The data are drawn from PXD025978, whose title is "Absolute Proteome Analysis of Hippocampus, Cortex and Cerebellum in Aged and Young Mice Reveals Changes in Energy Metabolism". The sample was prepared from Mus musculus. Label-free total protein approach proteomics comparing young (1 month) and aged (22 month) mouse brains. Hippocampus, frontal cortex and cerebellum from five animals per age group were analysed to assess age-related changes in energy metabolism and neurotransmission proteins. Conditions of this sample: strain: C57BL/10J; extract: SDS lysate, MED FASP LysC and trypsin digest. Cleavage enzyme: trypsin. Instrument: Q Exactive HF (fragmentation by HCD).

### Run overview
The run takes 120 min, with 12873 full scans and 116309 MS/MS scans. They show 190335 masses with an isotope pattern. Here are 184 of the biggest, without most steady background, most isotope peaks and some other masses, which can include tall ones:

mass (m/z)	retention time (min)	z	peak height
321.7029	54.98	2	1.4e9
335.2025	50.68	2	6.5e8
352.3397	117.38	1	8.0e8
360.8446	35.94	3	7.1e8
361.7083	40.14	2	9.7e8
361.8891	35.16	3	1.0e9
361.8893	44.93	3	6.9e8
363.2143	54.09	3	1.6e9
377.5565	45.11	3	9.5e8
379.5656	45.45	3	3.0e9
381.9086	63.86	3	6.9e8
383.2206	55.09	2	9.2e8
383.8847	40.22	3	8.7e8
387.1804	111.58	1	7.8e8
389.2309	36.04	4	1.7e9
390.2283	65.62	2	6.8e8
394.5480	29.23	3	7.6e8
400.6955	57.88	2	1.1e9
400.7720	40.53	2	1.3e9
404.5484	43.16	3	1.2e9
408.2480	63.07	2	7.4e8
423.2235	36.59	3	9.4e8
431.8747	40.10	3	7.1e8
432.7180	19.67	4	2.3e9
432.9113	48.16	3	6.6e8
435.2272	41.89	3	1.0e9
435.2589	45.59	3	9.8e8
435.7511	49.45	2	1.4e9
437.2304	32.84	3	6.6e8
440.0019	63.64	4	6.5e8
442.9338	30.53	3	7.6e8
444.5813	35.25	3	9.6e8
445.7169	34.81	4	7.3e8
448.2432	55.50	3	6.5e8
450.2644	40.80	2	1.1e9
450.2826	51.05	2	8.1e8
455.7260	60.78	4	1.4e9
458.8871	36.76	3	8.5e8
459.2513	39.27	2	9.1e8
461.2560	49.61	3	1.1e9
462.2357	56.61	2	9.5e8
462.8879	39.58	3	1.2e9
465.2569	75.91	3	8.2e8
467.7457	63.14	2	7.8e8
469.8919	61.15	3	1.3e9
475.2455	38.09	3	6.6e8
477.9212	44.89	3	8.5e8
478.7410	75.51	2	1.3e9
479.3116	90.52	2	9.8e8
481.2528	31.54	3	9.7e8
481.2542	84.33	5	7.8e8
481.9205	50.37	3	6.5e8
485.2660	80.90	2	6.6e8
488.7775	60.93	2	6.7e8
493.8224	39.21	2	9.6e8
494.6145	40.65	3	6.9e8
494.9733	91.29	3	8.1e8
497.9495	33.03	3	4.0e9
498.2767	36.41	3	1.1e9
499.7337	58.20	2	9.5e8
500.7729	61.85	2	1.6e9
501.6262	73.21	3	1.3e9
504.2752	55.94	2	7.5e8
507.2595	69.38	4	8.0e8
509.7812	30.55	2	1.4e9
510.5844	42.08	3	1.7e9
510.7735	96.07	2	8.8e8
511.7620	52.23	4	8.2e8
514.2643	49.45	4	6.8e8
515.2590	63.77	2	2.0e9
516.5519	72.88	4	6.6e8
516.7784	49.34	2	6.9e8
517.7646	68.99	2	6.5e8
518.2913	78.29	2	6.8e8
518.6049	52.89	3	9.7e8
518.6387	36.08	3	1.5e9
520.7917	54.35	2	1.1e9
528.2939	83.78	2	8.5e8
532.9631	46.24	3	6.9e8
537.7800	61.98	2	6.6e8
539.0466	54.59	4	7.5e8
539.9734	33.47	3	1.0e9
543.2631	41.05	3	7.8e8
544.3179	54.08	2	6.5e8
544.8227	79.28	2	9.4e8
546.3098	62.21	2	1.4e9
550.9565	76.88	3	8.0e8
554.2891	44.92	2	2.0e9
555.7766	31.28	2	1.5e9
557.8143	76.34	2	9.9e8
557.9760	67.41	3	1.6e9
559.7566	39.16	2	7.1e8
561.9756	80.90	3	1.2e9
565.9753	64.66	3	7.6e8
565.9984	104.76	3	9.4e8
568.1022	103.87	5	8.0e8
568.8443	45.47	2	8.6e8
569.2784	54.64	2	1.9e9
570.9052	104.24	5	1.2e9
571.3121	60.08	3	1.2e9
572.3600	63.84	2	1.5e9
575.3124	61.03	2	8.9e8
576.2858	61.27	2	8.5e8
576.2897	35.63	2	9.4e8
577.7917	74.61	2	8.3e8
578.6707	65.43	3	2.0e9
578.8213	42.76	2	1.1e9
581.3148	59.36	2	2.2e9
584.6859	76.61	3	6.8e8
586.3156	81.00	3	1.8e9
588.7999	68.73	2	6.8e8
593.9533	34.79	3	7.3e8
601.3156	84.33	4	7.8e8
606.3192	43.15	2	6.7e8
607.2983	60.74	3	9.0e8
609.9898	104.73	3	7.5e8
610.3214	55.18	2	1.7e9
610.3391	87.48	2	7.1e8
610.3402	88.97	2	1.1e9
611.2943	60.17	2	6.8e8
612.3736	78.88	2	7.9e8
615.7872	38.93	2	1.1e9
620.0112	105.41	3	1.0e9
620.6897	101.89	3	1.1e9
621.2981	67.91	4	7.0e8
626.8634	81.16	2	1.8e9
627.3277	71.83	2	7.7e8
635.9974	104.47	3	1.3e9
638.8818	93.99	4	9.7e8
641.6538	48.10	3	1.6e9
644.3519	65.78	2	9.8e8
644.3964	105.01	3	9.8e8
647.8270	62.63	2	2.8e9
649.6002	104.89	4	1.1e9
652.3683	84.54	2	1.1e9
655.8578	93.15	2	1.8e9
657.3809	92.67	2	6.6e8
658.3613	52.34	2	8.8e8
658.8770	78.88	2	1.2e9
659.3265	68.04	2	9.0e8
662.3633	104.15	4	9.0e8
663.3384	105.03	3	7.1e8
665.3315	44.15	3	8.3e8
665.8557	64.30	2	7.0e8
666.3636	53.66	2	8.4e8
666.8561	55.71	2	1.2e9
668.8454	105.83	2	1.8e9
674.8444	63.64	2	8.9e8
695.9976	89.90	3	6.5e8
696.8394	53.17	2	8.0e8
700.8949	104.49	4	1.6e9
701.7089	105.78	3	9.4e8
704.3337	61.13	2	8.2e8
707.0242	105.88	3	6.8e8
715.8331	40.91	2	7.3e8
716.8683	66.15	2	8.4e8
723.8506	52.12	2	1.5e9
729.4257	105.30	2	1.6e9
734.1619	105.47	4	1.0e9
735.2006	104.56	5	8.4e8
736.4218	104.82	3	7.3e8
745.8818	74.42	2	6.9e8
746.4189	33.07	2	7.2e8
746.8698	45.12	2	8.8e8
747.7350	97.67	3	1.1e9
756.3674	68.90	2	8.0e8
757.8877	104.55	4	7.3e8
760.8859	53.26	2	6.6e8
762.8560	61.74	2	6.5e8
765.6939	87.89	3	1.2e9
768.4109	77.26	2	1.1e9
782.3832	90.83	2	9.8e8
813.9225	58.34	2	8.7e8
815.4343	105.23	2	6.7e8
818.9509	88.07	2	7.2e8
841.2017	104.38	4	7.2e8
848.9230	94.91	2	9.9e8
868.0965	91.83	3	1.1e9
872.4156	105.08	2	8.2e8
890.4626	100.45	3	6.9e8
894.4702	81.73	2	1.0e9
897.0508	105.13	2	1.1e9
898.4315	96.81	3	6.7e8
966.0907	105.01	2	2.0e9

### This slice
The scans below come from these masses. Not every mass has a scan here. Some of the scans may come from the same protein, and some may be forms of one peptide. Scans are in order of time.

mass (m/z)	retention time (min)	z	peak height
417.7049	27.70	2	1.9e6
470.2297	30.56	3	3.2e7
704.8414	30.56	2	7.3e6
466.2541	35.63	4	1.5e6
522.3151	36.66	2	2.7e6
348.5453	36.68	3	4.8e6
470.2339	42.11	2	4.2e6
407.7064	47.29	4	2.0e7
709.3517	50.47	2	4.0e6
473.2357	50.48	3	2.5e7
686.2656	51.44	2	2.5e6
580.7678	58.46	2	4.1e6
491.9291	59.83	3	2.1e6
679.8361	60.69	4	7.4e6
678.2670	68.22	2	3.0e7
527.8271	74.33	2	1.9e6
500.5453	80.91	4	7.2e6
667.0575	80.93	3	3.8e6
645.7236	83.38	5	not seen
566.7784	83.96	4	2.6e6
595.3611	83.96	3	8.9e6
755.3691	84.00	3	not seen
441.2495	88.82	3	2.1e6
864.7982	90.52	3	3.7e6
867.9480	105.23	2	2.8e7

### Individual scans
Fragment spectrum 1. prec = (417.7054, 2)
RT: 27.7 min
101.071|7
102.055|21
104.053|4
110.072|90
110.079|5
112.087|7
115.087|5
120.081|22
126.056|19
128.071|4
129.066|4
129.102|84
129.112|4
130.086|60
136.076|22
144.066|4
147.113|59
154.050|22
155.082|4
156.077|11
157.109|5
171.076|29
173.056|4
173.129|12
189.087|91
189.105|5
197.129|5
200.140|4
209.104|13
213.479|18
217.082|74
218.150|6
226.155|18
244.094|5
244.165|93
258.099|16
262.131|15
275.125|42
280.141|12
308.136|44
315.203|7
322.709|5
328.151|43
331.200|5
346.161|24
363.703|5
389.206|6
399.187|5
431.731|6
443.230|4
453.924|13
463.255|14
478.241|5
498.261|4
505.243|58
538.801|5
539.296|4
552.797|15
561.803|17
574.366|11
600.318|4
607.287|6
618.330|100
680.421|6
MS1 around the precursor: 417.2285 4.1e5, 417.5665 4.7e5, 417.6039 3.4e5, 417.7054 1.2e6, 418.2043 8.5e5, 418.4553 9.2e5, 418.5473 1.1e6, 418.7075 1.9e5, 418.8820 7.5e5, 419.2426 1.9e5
Best hit: SELSCAPK [98%]
Protein: Coronin-1C (Coro1c, Q9WUM4)
Marked peaks: 147.113 -> y1, 244.165 -> y2, 315.203 -> y3, 505.243 -> y5, 618.330 -> y6, 217.082 -> b2, 129.102 -> y1-H2O, 130.086 -> y1-NH3, 226.155 -> y2-H2O, 600.318 -> y6-H2O, 399.187 -> b4-H2O, 189.087 -> a2, 102.055 -> immonium E

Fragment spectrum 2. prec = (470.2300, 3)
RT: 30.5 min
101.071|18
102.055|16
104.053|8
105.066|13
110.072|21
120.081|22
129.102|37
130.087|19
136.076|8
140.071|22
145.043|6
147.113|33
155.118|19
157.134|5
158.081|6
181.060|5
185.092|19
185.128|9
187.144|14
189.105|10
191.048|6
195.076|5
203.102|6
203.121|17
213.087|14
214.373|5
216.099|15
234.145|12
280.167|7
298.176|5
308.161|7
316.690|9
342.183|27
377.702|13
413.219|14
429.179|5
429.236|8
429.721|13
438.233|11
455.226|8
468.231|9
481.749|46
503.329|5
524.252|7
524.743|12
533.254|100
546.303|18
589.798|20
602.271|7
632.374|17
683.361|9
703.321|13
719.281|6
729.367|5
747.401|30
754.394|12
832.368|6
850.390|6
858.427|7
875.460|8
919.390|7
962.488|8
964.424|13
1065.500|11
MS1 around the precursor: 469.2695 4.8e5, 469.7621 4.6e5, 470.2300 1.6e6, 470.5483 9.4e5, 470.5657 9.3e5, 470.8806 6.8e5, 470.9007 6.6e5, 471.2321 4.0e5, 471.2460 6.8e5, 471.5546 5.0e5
Best hit: ETICSQDERISK [99%]
Protein: Coronin-1C (Coro1c, Q9WUM4)
Marked peaks: 147.113 -> y1, 234.145 -> y2, 503.329 -> y4, 632.374 -> y5, 316.690 -> y5^2, 747.401 -> y6, 875.460 -> y7, 438.233 -> y7^2, 962.488 -> y8, 481.749 -> y8^2, 1065.500 -> y9, 533.254 -> y9^2, 589.798 -> y10^2, 129.102 -> y1-H2O, 130.087 -> y1-NH3, 858.427 -> y7-NH3, 429.721 -> y7-NH3^2, 524.252 -> y9-H2O^2, 524.743 -> y9-NH3^2, 213.087 -> b2-H2O, 429.179 -> b4-H2O, 102.055 -> a1, 203.102 -> a2, 191.048 -> int. CS, 216.099 -> int. SQ, 101.071 -> immonium Q

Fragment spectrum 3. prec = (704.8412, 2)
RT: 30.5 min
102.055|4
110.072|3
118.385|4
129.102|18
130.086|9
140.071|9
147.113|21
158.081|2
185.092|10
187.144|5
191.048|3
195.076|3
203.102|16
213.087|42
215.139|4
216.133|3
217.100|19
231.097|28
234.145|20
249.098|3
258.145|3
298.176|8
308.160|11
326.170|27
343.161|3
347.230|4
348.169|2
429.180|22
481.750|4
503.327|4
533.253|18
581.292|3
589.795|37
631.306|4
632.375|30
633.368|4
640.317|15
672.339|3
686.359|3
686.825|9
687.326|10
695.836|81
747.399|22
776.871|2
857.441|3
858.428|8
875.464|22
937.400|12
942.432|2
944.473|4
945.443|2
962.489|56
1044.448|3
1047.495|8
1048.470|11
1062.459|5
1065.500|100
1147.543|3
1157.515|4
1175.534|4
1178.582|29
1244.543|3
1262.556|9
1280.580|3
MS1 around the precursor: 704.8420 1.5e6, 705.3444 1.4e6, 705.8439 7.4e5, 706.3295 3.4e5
Same neutral mass as scan 2, in a different charge state and at about the same time. Shared peaks include scan 2's y5, y6, y7, y8, y8^2, y9, y9^2 and y10^2.
Best hit: ETICSQDERISK [99%]
Protein: Coronin-1C (Coro1c, Q9WUM4)
Marked peaks: 147.113 -> y1, 234.145 -> y2, 347.230 -> y3, 503.327 -> y4, 632.375 -> y5, 747.399 -> y6, 875.464 -> y7, 962.489 -> y8, 481.750 -> y8^2, 1065.500 -> y9, 533.253 -> y9^2, 1178.582 -> y10, 589.795 -> y10^2, 640.317 -> y11^2, 231.097 -> b2, 1062.459 -> b9, 1175.534 -> b10, 1262.556 -> b11, 129.102 -> y1-H2O, 130.086 -> y1-NH3, 216.133 -> y2-H2O, 857.441 -> y7-H2O, 858.428 -> y7-NH3, 944.473 -> y8-H2O, 1047.495 -> y9-H2O, 1048.470 -> y9-NH3, 631.306 -> y11-H2O^2, 213.087 -> b2-H2O, 326.170 -> b3-H2O, 429.180 -> b4-H2O, 1044.448 -> b9-H2O, 1157.515 -> b10-H2O, 1244.543 -> b11-H2O, 102.055 -> a1, 203.102 -> a2, 1147.543 -> a10, 695.836 -> p-H2O^2, 187.144 -> int. TI-CO, 191.048 -> int. CS, 215.139 -> int. TI, 217.100 -> int. IC

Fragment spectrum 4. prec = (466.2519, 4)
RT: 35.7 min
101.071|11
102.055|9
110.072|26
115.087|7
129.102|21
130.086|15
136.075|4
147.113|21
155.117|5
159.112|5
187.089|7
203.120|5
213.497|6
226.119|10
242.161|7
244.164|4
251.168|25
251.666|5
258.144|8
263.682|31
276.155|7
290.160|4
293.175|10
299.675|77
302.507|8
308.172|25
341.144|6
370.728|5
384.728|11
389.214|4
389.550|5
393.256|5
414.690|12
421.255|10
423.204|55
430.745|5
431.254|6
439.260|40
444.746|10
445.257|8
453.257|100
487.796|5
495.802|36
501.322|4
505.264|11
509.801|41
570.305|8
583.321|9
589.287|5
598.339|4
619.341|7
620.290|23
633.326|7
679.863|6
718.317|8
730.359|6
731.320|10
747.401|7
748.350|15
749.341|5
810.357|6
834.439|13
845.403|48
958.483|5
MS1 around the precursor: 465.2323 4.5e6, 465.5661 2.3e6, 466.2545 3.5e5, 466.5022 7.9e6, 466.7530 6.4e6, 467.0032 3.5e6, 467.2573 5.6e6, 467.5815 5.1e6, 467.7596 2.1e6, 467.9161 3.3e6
Best hit: LGRRNGLHLPQDTQEK [90%]
Protein: Thimet oligopeptidase (Thop1, Q8C1A5)
Marked peaks: 147.113 -> y1, 276.155 -> y2, 505.264 -> y4, 620.290 -> y5, 748.350 -> y6, 845.403 -> y7, 423.204 -> y7^2, 958.483 -> y8, 633.326 -> y11^2, 242.161 -> b4^2, 453.257 -> b12^3, 129.102 -> y1-H2O, 130.086 -> y1-NH3, 258.144 -> y2-H2O, 731.320 -> y6-NH3, 414.690 -> y7-NH3^2, 308.172 -> int. GLH, 341.144 -> int. PQD, 421.255 -> int. GLHL, 101.071 -> immonium Q, 102.055 -> immonium E, 110.072 -> immonium H

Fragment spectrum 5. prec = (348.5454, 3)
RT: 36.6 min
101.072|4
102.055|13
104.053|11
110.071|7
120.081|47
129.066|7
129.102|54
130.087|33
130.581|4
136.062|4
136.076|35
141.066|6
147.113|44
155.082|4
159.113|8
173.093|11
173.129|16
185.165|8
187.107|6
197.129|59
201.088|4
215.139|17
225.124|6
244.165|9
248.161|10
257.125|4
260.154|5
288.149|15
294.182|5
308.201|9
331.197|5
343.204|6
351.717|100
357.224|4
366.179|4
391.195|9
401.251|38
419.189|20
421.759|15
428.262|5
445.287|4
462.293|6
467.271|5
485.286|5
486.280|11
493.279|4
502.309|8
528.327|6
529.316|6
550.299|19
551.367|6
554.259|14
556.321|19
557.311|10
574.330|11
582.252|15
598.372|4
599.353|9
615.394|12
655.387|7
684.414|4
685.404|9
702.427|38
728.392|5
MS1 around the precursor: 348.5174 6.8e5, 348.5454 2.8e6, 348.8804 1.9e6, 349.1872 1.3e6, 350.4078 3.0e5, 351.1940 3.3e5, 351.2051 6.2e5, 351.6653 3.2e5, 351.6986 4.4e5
Best hit: ELVSLRAQK [99%]
Protein: Thimet oligopeptidase (Thop1, Q8C1A5)
Marked peaks: 147.113 -> y1, 502.309 -> y4, 615.394 -> y5, 308.201 -> y5^2, 702.427 -> y6, 351.717 -> y6^2, 401.251 -> y7^2, 129.102 -> y1-H2O, 130.087 -> y1-NH3, 485.286 -> y4-NH3, 598.372 -> y5-NH3, 684.414 -> y6-H2O, 685.404 -> y6-NH3, 343.204 -> y6-NH3^2, 225.124 -> b2-H2O, 102.055 -> a1, 215.139 -> a2, 357.224 -> int. SLR, 428.262 -> int. SLRA, 101.072 -> immonium Q

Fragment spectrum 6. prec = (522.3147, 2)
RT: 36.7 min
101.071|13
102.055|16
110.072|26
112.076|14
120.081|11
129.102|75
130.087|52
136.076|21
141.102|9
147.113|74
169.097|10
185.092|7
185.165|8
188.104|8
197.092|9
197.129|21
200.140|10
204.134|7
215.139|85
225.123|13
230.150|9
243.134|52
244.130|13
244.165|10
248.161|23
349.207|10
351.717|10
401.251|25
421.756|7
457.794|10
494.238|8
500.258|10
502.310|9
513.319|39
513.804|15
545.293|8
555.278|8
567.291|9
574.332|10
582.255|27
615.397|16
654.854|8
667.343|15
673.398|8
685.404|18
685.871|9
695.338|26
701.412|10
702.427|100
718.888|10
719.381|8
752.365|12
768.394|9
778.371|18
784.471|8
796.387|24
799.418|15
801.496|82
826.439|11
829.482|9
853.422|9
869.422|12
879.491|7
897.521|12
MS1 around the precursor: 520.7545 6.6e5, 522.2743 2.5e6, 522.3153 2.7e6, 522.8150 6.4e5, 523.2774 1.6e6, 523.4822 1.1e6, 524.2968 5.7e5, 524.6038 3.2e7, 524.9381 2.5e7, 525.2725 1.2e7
The same neutral mass as scan 5, in a different charge state and at about the same time. Shared peaks include scan 5's y1, y4, y5, y6, y6^2 and y7^2.
Best hit: ELVSLRAQK [99%]
Protein: Thimet oligopeptidase (Thop1, Q8C1A5)
Marked peaks: 147.113 -> y1, 502.310 -> y4, 615.397 -> y5, 702.427 -> y6, 351.717 -> y6^2, 801.496 -> y7, 401.251 -> y7^2, 457.794 -> y8^2, 243.134 -> b2, 897.521 -> b8, 129.102 -> y1-H2O, 130.087 -> y1-NH3, 685.404 -> y6-NH3, 784.471 -> y7-NH3, 225.123 -> b2-H2O, 102.055 -> a1, 215.139 -> a2, 513.804 -> p-NH3^2, 101.071 -> immonium Q

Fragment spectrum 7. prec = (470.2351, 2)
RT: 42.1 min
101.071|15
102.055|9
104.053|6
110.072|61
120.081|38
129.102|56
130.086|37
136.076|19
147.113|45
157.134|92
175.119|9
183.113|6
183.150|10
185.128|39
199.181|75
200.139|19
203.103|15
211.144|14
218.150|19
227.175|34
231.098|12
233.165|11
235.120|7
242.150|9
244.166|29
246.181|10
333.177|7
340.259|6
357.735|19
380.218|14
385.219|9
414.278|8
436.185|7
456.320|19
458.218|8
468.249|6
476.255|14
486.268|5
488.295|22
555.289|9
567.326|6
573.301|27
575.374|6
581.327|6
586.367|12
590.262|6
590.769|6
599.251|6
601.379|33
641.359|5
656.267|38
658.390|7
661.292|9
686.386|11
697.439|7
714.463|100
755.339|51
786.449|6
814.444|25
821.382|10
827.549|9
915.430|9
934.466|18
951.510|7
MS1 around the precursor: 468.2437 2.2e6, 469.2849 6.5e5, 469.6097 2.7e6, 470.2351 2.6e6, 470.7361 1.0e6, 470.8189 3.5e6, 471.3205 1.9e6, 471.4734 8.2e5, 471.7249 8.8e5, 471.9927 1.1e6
Best hit: AIVGYCDAK [99%]
Protein: Profilin-2 (Pfn2, Q9JJV2)
Marked peaks: 147.113 -> y1, 218.150 -> y2, 333.177 -> y3, 436.185 -> y4, 599.251 -> y5, 656.267 -> y6, 755.339 -> y7, 185.128 -> b2, 129.102 -> y1-H2O, 130.086 -> y1-NH3, 200.139 -> y2-H2O, 486.268 -> b5-H2O, 157.134 -> a2, 136.076 -> immonium Y

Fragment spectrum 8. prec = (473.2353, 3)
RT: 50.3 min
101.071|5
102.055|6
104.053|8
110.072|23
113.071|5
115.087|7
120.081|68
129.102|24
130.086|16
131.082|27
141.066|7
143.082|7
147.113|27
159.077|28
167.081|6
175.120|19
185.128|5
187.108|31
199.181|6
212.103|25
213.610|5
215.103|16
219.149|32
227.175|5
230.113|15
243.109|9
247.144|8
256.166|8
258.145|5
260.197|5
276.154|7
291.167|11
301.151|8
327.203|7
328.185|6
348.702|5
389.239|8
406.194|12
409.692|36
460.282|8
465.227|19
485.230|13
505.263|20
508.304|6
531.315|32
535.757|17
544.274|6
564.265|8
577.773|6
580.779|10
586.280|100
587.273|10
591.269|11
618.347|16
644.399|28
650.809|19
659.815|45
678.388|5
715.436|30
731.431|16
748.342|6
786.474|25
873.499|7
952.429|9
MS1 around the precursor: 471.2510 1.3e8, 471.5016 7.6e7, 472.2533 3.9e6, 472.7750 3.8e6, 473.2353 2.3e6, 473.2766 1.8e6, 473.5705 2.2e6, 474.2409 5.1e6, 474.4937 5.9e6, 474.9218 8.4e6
Best hit: VFTTGFSRMSER [90%]
Protein: Coronin-1C (Coro1c, Q9WUM4) (or a close relative)
Marked peaks: 175.120 -> y1, 485.230 -> y8^2, 535.757 -> y9^2, 586.280 -> y10^2, 659.815 -> y11^2, 247.144 -> b2, 748.342 -> y6-NH3, 952.429 -> y8-NH3, 577.773 -> y10-NH3^2, 650.809 -> y11-H2O^2, 219.149 -> a2, 102.055 -> immonium E, 104.053 -> immonium M, 120.081 -> immonium F
Looks chimeric with: ASAALAALEK (2+), giving 147.113 -> y1, 159.077 -> b2, 230.113 -> b3, 276.154 -> y2, 301.151 -> b4, 389.239 -> y3, 531.315 -> y5, 644.399 -> y6, 715.436 -> y7, 786.474 -> y8, 873.499 -> y9

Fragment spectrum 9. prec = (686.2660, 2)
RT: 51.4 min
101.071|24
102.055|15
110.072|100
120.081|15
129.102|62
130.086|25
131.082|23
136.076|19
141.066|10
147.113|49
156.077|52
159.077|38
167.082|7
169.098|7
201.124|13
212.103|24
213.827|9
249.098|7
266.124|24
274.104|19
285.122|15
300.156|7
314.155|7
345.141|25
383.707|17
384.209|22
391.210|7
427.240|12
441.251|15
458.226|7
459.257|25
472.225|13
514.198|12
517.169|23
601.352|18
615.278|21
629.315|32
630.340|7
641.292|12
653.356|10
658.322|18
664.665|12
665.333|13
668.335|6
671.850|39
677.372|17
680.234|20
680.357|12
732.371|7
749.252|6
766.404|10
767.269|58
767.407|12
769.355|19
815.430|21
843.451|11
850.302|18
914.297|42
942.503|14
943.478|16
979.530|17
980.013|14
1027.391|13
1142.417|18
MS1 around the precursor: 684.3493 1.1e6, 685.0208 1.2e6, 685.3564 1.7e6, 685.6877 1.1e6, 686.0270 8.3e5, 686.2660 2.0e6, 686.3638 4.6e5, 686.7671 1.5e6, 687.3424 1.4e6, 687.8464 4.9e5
Best hit: ASADLM(ox)SYCEEH [99%]
Protein: Guanine nucleotide-binding protein G(I)/G(S)/G(O) subunit gamma-12 (Gng12, Q9DAS9)
Marked peaks: 156.077 -> y1, 285.122 -> y2, 517.169 -> y4, 680.234 -> y5, 767.269 -> y6, 914.297 -> y7, 1027.391 -> y8, 514.198 -> y8^2, 1142.417 -> y9, 159.077 -> b2, 345.141 -> b4, 458.226 -> b5, 749.252 -> y6-H2O, 850.302 -> y7-CH4SO, 141.066 -> b2-H2O, 212.103 -> b3-H2O, 131.082 -> a2, 274.104 -> int. SAD, 300.156 -> int. ADL, 102.055 -> immonium E, 110.072 -> immonium H, 136.076 -> immonium Y

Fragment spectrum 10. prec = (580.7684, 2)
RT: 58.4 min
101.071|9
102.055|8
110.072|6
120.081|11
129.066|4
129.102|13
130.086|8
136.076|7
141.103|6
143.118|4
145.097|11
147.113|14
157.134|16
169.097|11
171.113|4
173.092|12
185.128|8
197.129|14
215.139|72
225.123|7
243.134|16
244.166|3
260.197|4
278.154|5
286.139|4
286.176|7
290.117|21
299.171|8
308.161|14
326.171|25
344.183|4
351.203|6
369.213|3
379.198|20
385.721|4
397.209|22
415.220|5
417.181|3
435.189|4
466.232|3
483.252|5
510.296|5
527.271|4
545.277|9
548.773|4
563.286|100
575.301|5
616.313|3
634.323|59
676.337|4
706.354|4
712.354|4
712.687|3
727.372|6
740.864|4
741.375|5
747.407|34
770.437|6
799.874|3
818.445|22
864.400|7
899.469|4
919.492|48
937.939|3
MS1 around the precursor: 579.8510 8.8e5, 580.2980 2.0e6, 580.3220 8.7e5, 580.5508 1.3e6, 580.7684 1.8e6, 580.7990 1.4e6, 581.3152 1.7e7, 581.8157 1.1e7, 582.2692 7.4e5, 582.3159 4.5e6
Best hit: GLQVEGSEAPAC [90%]
Protein: Thimet oligopeptidase (Thop1, Q8C1A5)
Marked peaks: 290.117 -> y3, 171.113 -> b2, 299.171 -> b3, 143.118 -> a2, 101.071 -> immonium Q, 102.055 -> immonium E

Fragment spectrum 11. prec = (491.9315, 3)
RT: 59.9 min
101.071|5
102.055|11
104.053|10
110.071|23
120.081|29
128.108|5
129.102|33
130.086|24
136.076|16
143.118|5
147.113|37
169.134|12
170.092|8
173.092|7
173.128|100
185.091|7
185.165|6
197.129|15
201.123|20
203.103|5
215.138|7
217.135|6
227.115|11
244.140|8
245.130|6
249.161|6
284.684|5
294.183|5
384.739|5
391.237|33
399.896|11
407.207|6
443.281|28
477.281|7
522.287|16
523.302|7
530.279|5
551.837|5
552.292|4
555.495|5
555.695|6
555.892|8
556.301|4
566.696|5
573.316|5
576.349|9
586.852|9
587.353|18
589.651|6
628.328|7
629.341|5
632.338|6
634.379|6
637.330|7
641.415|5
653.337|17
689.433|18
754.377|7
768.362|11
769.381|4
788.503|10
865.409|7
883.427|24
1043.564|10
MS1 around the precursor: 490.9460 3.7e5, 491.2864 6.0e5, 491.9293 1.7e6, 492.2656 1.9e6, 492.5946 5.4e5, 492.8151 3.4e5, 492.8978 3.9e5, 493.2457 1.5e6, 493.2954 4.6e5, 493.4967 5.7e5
Best hit: SIETPNVRADPFK [90%]
Protein: Delta-sarcoglycan (Sgcd, P82347)
Marked peaks: 147.113 -> y1, 294.183 -> y2, 391.237 -> y3, 1043.564 -> y9, 522.287 -> y9^2, 637.330 -> y11^2, 201.123 -> b2, 129.102 -> y1-H2O, 130.086 -> y1-NH3, 628.328 -> y11-H2O^2, 173.128 -> a2, 653.337 -> int. PNVRAD, 102.055 -> immonium E, 120.081 -> immonium F

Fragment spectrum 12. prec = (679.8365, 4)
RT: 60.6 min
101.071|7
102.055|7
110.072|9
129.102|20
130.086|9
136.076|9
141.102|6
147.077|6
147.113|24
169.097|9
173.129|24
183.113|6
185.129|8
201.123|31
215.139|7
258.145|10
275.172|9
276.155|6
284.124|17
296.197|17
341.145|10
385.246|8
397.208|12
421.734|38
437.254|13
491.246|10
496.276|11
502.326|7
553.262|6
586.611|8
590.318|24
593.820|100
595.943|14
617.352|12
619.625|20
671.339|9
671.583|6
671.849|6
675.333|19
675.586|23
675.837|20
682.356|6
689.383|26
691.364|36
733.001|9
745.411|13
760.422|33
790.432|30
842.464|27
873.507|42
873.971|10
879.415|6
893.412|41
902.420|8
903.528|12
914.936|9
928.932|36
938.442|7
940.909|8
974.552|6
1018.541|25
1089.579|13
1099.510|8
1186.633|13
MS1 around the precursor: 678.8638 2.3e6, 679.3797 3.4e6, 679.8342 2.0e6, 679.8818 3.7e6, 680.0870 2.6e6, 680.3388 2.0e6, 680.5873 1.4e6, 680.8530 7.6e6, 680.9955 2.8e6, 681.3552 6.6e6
Best hit: EPLMRMSQHYRTGSEAPQDLLEK [90%]
Protein: Thimet oligopeptidase (Thop1, Q8C1A5)
Marked peaks: 147.113 -> y1, 276.155 -> y2, 502.326 -> y4, 617.352 -> y5, 745.411 -> y6, 842.464 -> y7, 421.734 -> y7^2, 902.420 -> b15^2, 129.102 -> y1-H2O, 130.086 -> y1-NH3, 258.145 -> y2-H2O, 893.412 -> b15-H2O^2, 928.932 -> b16-H2O^2, 102.055 -> a1, 675.333 -> p-H2O^4, 675.586 -> p-NH3^4, 341.145 -> int. PQD, 101.071 -> immonium Q, 110.072 -> immonium H, 136.076 -> immonium Y, 675.837 -> p-NH3^4 13C

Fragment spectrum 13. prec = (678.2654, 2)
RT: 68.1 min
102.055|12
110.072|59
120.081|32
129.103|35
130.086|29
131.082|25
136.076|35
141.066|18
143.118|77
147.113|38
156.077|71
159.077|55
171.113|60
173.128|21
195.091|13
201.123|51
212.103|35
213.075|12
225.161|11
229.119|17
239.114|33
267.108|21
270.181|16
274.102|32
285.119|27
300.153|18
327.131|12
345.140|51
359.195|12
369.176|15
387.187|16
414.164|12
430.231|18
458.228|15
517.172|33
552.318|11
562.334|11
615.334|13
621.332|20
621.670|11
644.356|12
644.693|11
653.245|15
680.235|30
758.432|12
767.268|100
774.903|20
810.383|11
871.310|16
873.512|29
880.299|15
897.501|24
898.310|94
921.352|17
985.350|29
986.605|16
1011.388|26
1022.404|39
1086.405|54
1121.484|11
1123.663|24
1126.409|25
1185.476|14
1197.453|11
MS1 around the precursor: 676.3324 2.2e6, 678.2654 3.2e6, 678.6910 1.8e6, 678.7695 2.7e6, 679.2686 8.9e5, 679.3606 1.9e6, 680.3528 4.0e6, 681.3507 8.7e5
Relative to scan 9, this peptide measures about 16.00 Da lighter. Recurring here: scan 9's b2, b4, b5, y1, y2, y4, y5 and y6. Shifted by that mass: scan 9's y7 to 898.310, y8 to 1011.388, y9 to 1126.409.
Best hit: ASADLMSYCEEH [99%]
Protein: Guanine nucleotide-binding protein G(I)/G(S)/G(O) subunit gamma-12 (Gng12, Q9DAS9)
Marked peaks: 156.077 -> y1, 285.119 -> y2, 414.164 -> y3, 517.172 -> y4, 680.235 -> y5, 767.268 -> y6, 898.310 -> y7, 1011.388 -> y8, 1126.409 -> y9, 1197.453 -> y10, 159.077 -> b2, 345.140 -> b4, 458.228 -> b5, 267.108 -> y2-H2O, 880.299 -> y7-H2O, 141.066 -> b2-H2O, 212.103 -> b3-H2O, 327.131 -> b4-H2O, 131.082 -> a2, 430.231 -> a5, 201.123 -> int. DL-CO, 229.119 -> int. DL, 274.102 -> int. SAD, 387.187 -> int. SADL, 102.055 -> immonium E, 110.072 -> immonium H, 136.076 -> immonium Y

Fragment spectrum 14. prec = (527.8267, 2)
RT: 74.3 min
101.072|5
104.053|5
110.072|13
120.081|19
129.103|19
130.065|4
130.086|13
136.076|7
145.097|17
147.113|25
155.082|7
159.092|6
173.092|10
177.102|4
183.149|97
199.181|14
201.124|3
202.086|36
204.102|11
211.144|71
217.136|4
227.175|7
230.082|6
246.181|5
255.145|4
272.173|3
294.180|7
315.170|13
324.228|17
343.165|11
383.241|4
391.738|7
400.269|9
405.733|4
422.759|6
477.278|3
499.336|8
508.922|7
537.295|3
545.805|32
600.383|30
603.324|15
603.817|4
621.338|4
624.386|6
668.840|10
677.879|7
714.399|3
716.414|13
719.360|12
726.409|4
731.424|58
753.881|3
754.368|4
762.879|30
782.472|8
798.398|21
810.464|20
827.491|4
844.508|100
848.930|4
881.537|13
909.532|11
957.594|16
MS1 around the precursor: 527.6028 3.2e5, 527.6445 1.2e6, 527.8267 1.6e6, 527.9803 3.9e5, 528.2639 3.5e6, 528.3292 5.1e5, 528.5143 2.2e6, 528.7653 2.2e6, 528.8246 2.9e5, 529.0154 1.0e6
Best hit: PIIMTVPRK [99%]
Protein: Coronin-1C (Coro1c, Q9WUM4) (or a close relative)
Marked peaks: 147.113 -> y1, 400.269 -> y3, 499.336 -> y4, 600.383 -> y5, 731.424 -> y6, 844.508 -> y7, 422.759 -> y7^2, 957.594 -> y8, 211.144 -> b2, 324.228 -> b3, 129.103 -> y1-H2O, 130.086 -> y1-NH3, 383.241 -> y3-NH3, 714.399 -> y6-NH3, 183.149 -> a2, 199.181 -> int. II-CO, 201.124 -> int. TV, 227.175 -> int. II, 104.053 -> immonium M

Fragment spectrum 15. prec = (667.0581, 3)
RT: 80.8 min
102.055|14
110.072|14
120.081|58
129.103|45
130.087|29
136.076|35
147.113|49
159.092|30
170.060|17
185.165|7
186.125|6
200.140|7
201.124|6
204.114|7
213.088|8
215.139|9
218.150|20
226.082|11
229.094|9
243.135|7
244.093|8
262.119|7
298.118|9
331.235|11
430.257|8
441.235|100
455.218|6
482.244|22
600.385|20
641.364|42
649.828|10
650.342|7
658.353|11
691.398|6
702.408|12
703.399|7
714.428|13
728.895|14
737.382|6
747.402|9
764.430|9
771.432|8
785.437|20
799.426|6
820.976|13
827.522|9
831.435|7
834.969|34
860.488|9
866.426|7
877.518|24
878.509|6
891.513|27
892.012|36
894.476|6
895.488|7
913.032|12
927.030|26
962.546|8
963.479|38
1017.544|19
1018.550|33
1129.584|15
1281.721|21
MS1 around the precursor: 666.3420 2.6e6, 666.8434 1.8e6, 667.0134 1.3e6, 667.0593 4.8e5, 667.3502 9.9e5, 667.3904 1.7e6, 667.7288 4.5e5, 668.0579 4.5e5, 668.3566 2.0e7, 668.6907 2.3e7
Best hit: SRQANAGLFNLRQIVLAK [90%]
Protein: Thimet oligopeptidase (Thop1, Q8C1A5)
Marked peaks: 147.113 -> y1, 218.150 -> y2, 331.235 -> y3, 878.509 -> y16^2, 728.895 -> b13^2, 785.437 -> b14^2, 834.969 -> b15^2, 891.513 -> b16^2, 927.030 -> b17^2, 129.103 -> y1-H2O, 130.087 -> y1-NH3, 200.140 -> y2-H2O, 201.124 -> y2-NH3, 120.081 -> immonium F, 892.012 -> b16^2 13C

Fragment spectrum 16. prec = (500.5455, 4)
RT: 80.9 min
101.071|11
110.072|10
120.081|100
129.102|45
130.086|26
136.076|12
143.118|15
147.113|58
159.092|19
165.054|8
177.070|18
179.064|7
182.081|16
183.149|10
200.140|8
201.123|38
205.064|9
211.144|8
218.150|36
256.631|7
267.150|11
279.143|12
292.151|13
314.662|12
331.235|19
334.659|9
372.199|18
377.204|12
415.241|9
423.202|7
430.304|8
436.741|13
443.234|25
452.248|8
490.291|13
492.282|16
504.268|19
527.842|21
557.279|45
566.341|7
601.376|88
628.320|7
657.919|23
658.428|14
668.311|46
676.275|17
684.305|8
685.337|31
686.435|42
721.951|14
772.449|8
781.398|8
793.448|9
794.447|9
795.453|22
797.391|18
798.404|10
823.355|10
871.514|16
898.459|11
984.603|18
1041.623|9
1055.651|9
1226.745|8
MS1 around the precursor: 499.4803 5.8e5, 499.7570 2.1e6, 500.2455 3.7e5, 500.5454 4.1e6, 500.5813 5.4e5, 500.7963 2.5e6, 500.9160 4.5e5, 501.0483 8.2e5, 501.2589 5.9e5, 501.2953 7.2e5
The same neutral mass as scan 15, at another charge and at about the same time. Shared peaks include that scan's y1, y2 and y3.
Best hit: SRQANAGLFNLRQIVLAK [99%]
Protein: Thimet oligopeptidase (Thop1, Q8C1A5)
Marked peaks: 147.113 -> y1, 218.150 -> y2, 331.235 -> y3, 430.304 -> y4, 527.842 -> y9^2, 601.376 -> y10^2, 657.919 -> y11^2, 686.435 -> y12^2, 721.951 -> y13^2, 372.199 -> b3, 443.234 -> b4, 557.279 -> b5, 279.143 -> b5^2, 628.320 -> b6, 314.662 -> b6^2, 685.337 -> b7, 129.102 -> y1-H2O, 130.086 -> y1-NH3, 200.140 -> y2-H2O, 201.123 -> y2-NH3, 668.311 -> b7-NH3, 334.659 -> b7-NH3^2, 781.398 -> b8-NH3, 415.241 -> a4, 101.071 -> immonium Q, 120.081 -> immonium F

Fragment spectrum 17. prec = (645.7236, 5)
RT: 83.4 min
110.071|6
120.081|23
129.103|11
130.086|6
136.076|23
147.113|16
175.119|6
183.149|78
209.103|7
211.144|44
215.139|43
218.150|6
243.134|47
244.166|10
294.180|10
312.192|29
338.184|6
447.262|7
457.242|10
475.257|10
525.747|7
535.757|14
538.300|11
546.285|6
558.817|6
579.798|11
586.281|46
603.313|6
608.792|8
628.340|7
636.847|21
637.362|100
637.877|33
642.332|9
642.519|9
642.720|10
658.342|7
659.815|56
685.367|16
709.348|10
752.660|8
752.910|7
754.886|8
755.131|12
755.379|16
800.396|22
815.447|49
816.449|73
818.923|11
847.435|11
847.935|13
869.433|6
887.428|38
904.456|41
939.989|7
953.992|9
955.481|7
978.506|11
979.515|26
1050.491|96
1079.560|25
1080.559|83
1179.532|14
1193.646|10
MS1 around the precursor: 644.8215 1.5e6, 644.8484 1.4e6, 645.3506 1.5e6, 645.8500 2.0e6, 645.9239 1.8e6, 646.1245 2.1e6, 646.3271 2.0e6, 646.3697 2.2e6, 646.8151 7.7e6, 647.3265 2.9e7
Relative to scan 8, the neutral mass is about 1806.90 Da heavier. The peaks in common include scan 8's y1, y9^2, y10^2 and y11^2.
Best hit: AHEGARPMRAIFLADGNVFTTGFSRMSER [90%]
Protein: Coronin-1C (Coro1c, Q9WUM4)
Marked peaks: 175.119 -> y1, 535.757 -> y9^2, 586.281 -> y10^2, 659.815 -> y11^2, 709.348 -> y12^2, 209.103 -> b2, 818.923 -> b15^2, 546.285 -> b15^3, 847.435 -> b16^2, 904.456 -> b17^2, 953.992 -> b18^2, 110.071 -> immonium H, 120.081 -> immonium F, 847.935 -> b16^2 13C

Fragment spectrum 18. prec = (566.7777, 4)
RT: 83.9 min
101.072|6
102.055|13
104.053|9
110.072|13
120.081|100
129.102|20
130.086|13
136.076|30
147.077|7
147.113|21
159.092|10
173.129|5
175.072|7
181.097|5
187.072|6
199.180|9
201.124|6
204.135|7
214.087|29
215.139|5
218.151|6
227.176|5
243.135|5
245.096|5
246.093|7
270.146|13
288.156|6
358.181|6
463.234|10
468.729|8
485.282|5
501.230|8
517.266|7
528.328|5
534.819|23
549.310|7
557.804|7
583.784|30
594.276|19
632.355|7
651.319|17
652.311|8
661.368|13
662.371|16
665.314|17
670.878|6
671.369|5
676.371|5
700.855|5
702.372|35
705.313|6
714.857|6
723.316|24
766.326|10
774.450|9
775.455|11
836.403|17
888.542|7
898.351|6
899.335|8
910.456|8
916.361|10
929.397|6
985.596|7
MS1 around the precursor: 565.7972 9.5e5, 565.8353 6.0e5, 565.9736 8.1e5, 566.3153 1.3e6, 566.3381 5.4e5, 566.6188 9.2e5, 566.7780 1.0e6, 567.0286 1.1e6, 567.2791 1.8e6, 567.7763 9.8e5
Best hit: SSLLGFHTHADYVLEMNMAK [99%]
Protein: Thimet oligopeptidase (Thop1, Q8C1A5)
Marked peaks: 147.113 -> y1, 218.151 -> y2, 463.234 -> y4, 594.276 -> y5, 723.316 -> y6, 836.403 -> y7, 175.072 -> b2, 288.156 -> b3, 583.784 -> b11^2, 665.314 -> b12^2, 714.857 -> b13^2, 129.102 -> y1-H2O, 130.086 -> y1-NH3, 201.124 -> y2-NH3, 705.313 -> y6-H2O, 270.146 -> b3-H2O, 517.266 -> b10-H2O^2, 147.077 -> a2, 187.072 -> int. AD, 199.180 -> int. LL-CO, 215.139 -> int. LE-CO, 227.176 -> int. LL, 243.135 -> int. LE, 246.093 -> int. MN, 102.055 -> immonium E, 104.053 -> immonium M, 110.072 -> immonium H, 120.081 -> immonium F, 136.076 -> immonium Y

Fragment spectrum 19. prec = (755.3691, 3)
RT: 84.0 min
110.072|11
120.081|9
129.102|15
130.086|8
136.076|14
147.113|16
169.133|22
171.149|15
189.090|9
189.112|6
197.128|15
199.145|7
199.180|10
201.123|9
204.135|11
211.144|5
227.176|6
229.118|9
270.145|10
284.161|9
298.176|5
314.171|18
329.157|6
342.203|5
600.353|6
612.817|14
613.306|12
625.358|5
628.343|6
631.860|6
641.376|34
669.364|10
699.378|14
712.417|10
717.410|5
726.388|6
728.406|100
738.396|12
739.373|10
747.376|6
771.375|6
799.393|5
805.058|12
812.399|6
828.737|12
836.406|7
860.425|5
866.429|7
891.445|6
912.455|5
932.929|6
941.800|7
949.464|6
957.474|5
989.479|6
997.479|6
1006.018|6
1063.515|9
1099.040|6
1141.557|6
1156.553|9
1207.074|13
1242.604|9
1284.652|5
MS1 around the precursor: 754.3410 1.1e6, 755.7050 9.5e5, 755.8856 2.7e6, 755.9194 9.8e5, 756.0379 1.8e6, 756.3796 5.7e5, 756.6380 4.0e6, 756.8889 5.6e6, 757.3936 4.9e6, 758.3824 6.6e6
Best hit: SSLLGFHTHADYVLEMNMAK [60%] / something else [40%]
Protein: Thimet oligopeptidase (Thop1, Q8C1A5), if the peptide is right
Marked peaks: 147.113 -> y1, 836.406 -> y7, 129.102 -> y1-H2O, 130.086 -> y1-NH3, 201.123 -> y2-NH3, 270.145 -> b3-H2O, 949.464 -> b17-H2O^2, 110.072 -> immonium H, 120.081 -> immonium F, 136.076 -> immonium Y

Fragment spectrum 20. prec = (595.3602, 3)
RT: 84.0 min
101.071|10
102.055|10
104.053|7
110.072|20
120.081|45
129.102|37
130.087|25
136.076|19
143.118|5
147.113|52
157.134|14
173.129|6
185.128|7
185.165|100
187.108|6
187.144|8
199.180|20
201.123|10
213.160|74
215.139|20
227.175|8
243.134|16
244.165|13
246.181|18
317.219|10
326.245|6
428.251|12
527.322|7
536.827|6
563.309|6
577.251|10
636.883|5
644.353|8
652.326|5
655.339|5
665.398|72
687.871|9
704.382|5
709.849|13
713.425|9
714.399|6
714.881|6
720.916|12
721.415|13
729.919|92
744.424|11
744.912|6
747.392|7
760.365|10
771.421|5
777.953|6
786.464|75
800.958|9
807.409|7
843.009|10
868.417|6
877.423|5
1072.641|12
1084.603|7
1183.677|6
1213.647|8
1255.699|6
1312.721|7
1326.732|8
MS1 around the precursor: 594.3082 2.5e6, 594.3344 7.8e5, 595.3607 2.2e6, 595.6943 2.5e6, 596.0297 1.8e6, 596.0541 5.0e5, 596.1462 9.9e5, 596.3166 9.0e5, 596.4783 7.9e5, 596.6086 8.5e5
Best hit: VLIEGSINSVRVSIAVK [99%]
Protein: Actin-related protein 2/3 complex subunit 4 (Arpc4, P59999)
Marked peaks: 147.113 -> y1, 246.181 -> y2, 317.219 -> y3, 1072.641 -> y10, 536.827 -> y10^2, 636.883 -> y12^2, 665.398 -> y13^2, 729.919 -> y14^2, 786.464 -> y15^2, 843.009 -> y16^2, 213.160 -> b2, 326.245 -> b3, 129.102 -> y1-H2O, 130.087 -> y1-NH3, 720.916 -> y14-H2O^2, 721.415 -> y14-NH3^2, 777.953 -> y15-NH3^2, 185.165 -> a2, 157.134 -> int. IA-CO, 173.129 -> int. SI-CO, 185.128 -> int. IA, 187.108 -> int. SV, 199.180 -> int. LI-CO, 201.123 -> int. SI, 215.139 -> int. IE-CO, 227.175 -> int. LI, 243.134 -> int. IE, 102.055 -> immonium E

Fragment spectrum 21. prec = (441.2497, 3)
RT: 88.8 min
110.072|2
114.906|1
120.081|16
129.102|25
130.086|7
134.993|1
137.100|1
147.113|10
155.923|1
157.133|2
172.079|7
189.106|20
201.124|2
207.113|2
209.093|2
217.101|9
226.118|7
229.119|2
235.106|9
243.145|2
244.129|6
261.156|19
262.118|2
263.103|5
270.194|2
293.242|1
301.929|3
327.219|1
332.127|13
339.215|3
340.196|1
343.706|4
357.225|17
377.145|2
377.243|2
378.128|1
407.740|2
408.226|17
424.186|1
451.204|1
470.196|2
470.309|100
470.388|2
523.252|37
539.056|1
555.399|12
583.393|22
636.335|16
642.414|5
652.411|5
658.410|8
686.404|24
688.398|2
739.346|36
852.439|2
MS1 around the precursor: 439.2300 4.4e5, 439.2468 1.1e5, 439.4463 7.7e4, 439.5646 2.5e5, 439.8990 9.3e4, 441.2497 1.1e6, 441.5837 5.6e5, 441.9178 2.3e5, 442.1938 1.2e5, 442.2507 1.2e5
Best hit: RLSLLCIDFNK [99%]
Protein: Thimet oligopeptidase (Thop1, Q8C1A5)
Marked peaks: 147.113 -> y1, 261.156 -> y2, 408.226 -> y3, 523.252 -> y4, 636.335 -> y5, 739.346 -> y6, 852.439 -> y7, 270.194 -> b2, 357.225 -> b3, 470.309 -> b4, 583.393 -> b5, 686.404 -> b6, 343.706 -> b6^2, 129.102 -> y1-H2O, 130.086 -> y1-NH3, 243.145 -> y2-H2O, 244.129 -> y2-NH3, 339.215 -> b3-H2O, 340.196 -> b3-NH3, 555.399 -> a5, 658.410 -> a6, 189.106 -> int. LC-CO, 201.124 -> int. LS, 217.101 -> int. LC, 229.119 -> int. ID, 235.106 -> int. DF-CO, 262.118 -> int. FN, 263.103 -> int. DF, 332.127 -> int. CID, 377.145 -> int. DFN, 120.081 -> immonium F

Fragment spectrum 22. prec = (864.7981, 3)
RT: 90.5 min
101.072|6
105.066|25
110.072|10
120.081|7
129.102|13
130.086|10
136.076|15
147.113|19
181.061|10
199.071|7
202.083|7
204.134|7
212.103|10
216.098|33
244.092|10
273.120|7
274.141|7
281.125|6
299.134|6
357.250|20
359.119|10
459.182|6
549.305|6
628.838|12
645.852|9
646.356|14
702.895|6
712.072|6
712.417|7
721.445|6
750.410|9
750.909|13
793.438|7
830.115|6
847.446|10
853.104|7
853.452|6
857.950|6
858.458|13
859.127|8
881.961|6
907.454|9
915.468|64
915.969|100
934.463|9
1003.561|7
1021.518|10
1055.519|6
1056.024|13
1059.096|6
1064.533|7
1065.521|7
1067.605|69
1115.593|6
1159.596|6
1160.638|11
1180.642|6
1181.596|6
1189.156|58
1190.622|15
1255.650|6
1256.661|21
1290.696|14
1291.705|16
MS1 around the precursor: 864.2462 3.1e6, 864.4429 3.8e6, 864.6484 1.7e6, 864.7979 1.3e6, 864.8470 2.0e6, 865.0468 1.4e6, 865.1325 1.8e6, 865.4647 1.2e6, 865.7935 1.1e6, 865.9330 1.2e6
Best hit: SQGGEPTYNVAVGRAGRVLVFVMGK [60%] / something else [40%]
Protein: Profilin-2 (Pfn2, Q9JJV2), if the peptide is right
Marked peaks: 147.113 -> y1, 204.134 -> y2, 1067.605 -> y20^2, 1160.638 -> y22^2, 1189.156 -> y23^2, 216.098 -> b2, 273.120 -> b3, 459.182 -> b5, 129.102 -> y1-H2O, 130.086 -> y1-NH3, 1059.096 -> y20-NH3^2, 1180.642 -> y23-NH3^2, 199.071 -> b2-NH3, 859.127 -> p-NH3^3, 244.092 -> int. GGE, 101.072 -> immonium Q, 120.081 -> immonium F, 136.076 -> immonium Y

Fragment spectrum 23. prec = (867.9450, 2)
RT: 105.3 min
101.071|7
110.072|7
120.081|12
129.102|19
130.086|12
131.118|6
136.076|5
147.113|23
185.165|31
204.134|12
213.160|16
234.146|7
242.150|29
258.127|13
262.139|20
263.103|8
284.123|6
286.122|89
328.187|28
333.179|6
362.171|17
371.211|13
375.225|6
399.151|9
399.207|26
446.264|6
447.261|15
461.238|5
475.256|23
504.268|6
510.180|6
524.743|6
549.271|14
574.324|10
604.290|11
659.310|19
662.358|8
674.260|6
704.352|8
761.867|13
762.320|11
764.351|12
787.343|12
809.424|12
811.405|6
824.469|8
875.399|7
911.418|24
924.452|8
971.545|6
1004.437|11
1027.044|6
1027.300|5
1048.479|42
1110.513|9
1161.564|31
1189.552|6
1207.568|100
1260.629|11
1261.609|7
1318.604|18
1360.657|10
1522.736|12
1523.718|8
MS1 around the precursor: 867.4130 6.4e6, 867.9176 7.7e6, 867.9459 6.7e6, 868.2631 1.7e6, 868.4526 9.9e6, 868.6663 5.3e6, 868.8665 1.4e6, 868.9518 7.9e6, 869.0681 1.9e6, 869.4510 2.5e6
Best hit: LVDFVIHFMEEIDK [99%]
Protein: Actin-related protein 2/3 complex subunit 4 (Arpc4, P59999)
Marked peaks: 147.113 -> y1, 262.139 -> y2, 375.225 -> y3, 504.268 -> y4, 764.351 -> y6, 911.418 -> y7, 1048.479 -> y8, 524.743 -> y8^2, 1161.564 -> y9, 1260.629 -> y10, 704.352 -> y11^2, 1522.736 -> y12, 761.867 -> y12^2, 811.405 -> y13^2, 213.160 -> b2, 328.187 -> b3, 475.256 -> b4, 574.324 -> b5, 824.469 -> b7, 971.545 -> b8, 1360.657 -> b11, 129.102 -> y1-H2O, 130.086 -> y1-NH3, 185.165 -> a2, 447.261 -> a4, 362.171 -> int. VDF, 461.238 -> int. VDFV, 110.072 -> immonium H, 120.081 -> immonium F

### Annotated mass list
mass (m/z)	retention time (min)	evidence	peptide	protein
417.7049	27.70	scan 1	SELSCAPK	Coro1c
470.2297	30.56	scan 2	ETICSQDERISK	Coro1c
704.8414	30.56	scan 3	ETICSQDERISK	Coro1c
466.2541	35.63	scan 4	LGRRNGLHLPQDTQEK	Thop1
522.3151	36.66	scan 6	ELVSLRAQK	Thop1
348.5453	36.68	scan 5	ELVSLRAQK	Thop1
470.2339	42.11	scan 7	AIVGYCDAK	Pfn2
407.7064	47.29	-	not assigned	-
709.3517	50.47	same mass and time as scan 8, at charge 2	VFTTGFSRMSER	Coro1c (or a close relative)
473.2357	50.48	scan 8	VFTTGFSRMSER	Coro1c (or a close relative)
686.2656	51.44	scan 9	ASADLM(ox)SYCEEH	Gng12
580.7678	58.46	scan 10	GLQVEGSEAPAC	Thop1
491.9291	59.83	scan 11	SIETPNVRADPFK	Sgcd
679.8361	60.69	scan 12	EPLMRMSQHYRTGSEAPQDLLEK	Thop1
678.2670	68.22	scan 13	ASADLMSYCEEH	Gng12
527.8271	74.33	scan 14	PIIMTVPRK	Coro1c (or a close relative)
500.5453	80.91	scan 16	SRQANAGLFNLRQIVLAK	Thop1
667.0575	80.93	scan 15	SRQANAGLFNLRQIVLAK	Thop1
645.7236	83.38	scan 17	AHEGARPMRAIFLADGNVFTTGFSRMSER	Coro1c
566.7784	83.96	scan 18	SSLLGFHTHADYVLEMNMAK	Thop1
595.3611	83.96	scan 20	VLIEGSINSVRVSIAVK	Arpc4
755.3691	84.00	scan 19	SSLLGFHTHADYVLEMNMAK (uncertain)	Thop1, if the peptide is right
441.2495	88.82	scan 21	RLSLLCIDFNK	Thop1
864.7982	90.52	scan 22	SQGGEPTYNVAVGRAGRVLVFVMGK (uncertain)	Pfn2, if the peptide is right
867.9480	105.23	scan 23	LVDFVIHFMEEIDK	Arpc4

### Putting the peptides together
- Scans 1, 2, 3, 8, 14 and 17: 5 peptides of Coronin-1C (Coro1c, Q9WUM4). These scans cover residues 215-243, 345-353, 420-427 and 453-464 of its 474 residues. 2 of the peptides could also come from a close relative.
- Scans 4, 5, 6, 10, 12, 15, 16, 18 and 21: 7 peptides of Thimet oligopeptidase (Thop1, Q8C1A5). These scans cover residues 148-163, 170-180, 258-286, 516-538, 542-559 and 676-687 of its 687 residues. Scan 19 may belong here too.
- Scans 20 and 23: 2 peptides of Actin-related protein 2/3 complex subunit 4 (Arpc4, P59999). These scans cover residues 61-77 and 131-144 of its 168 residues.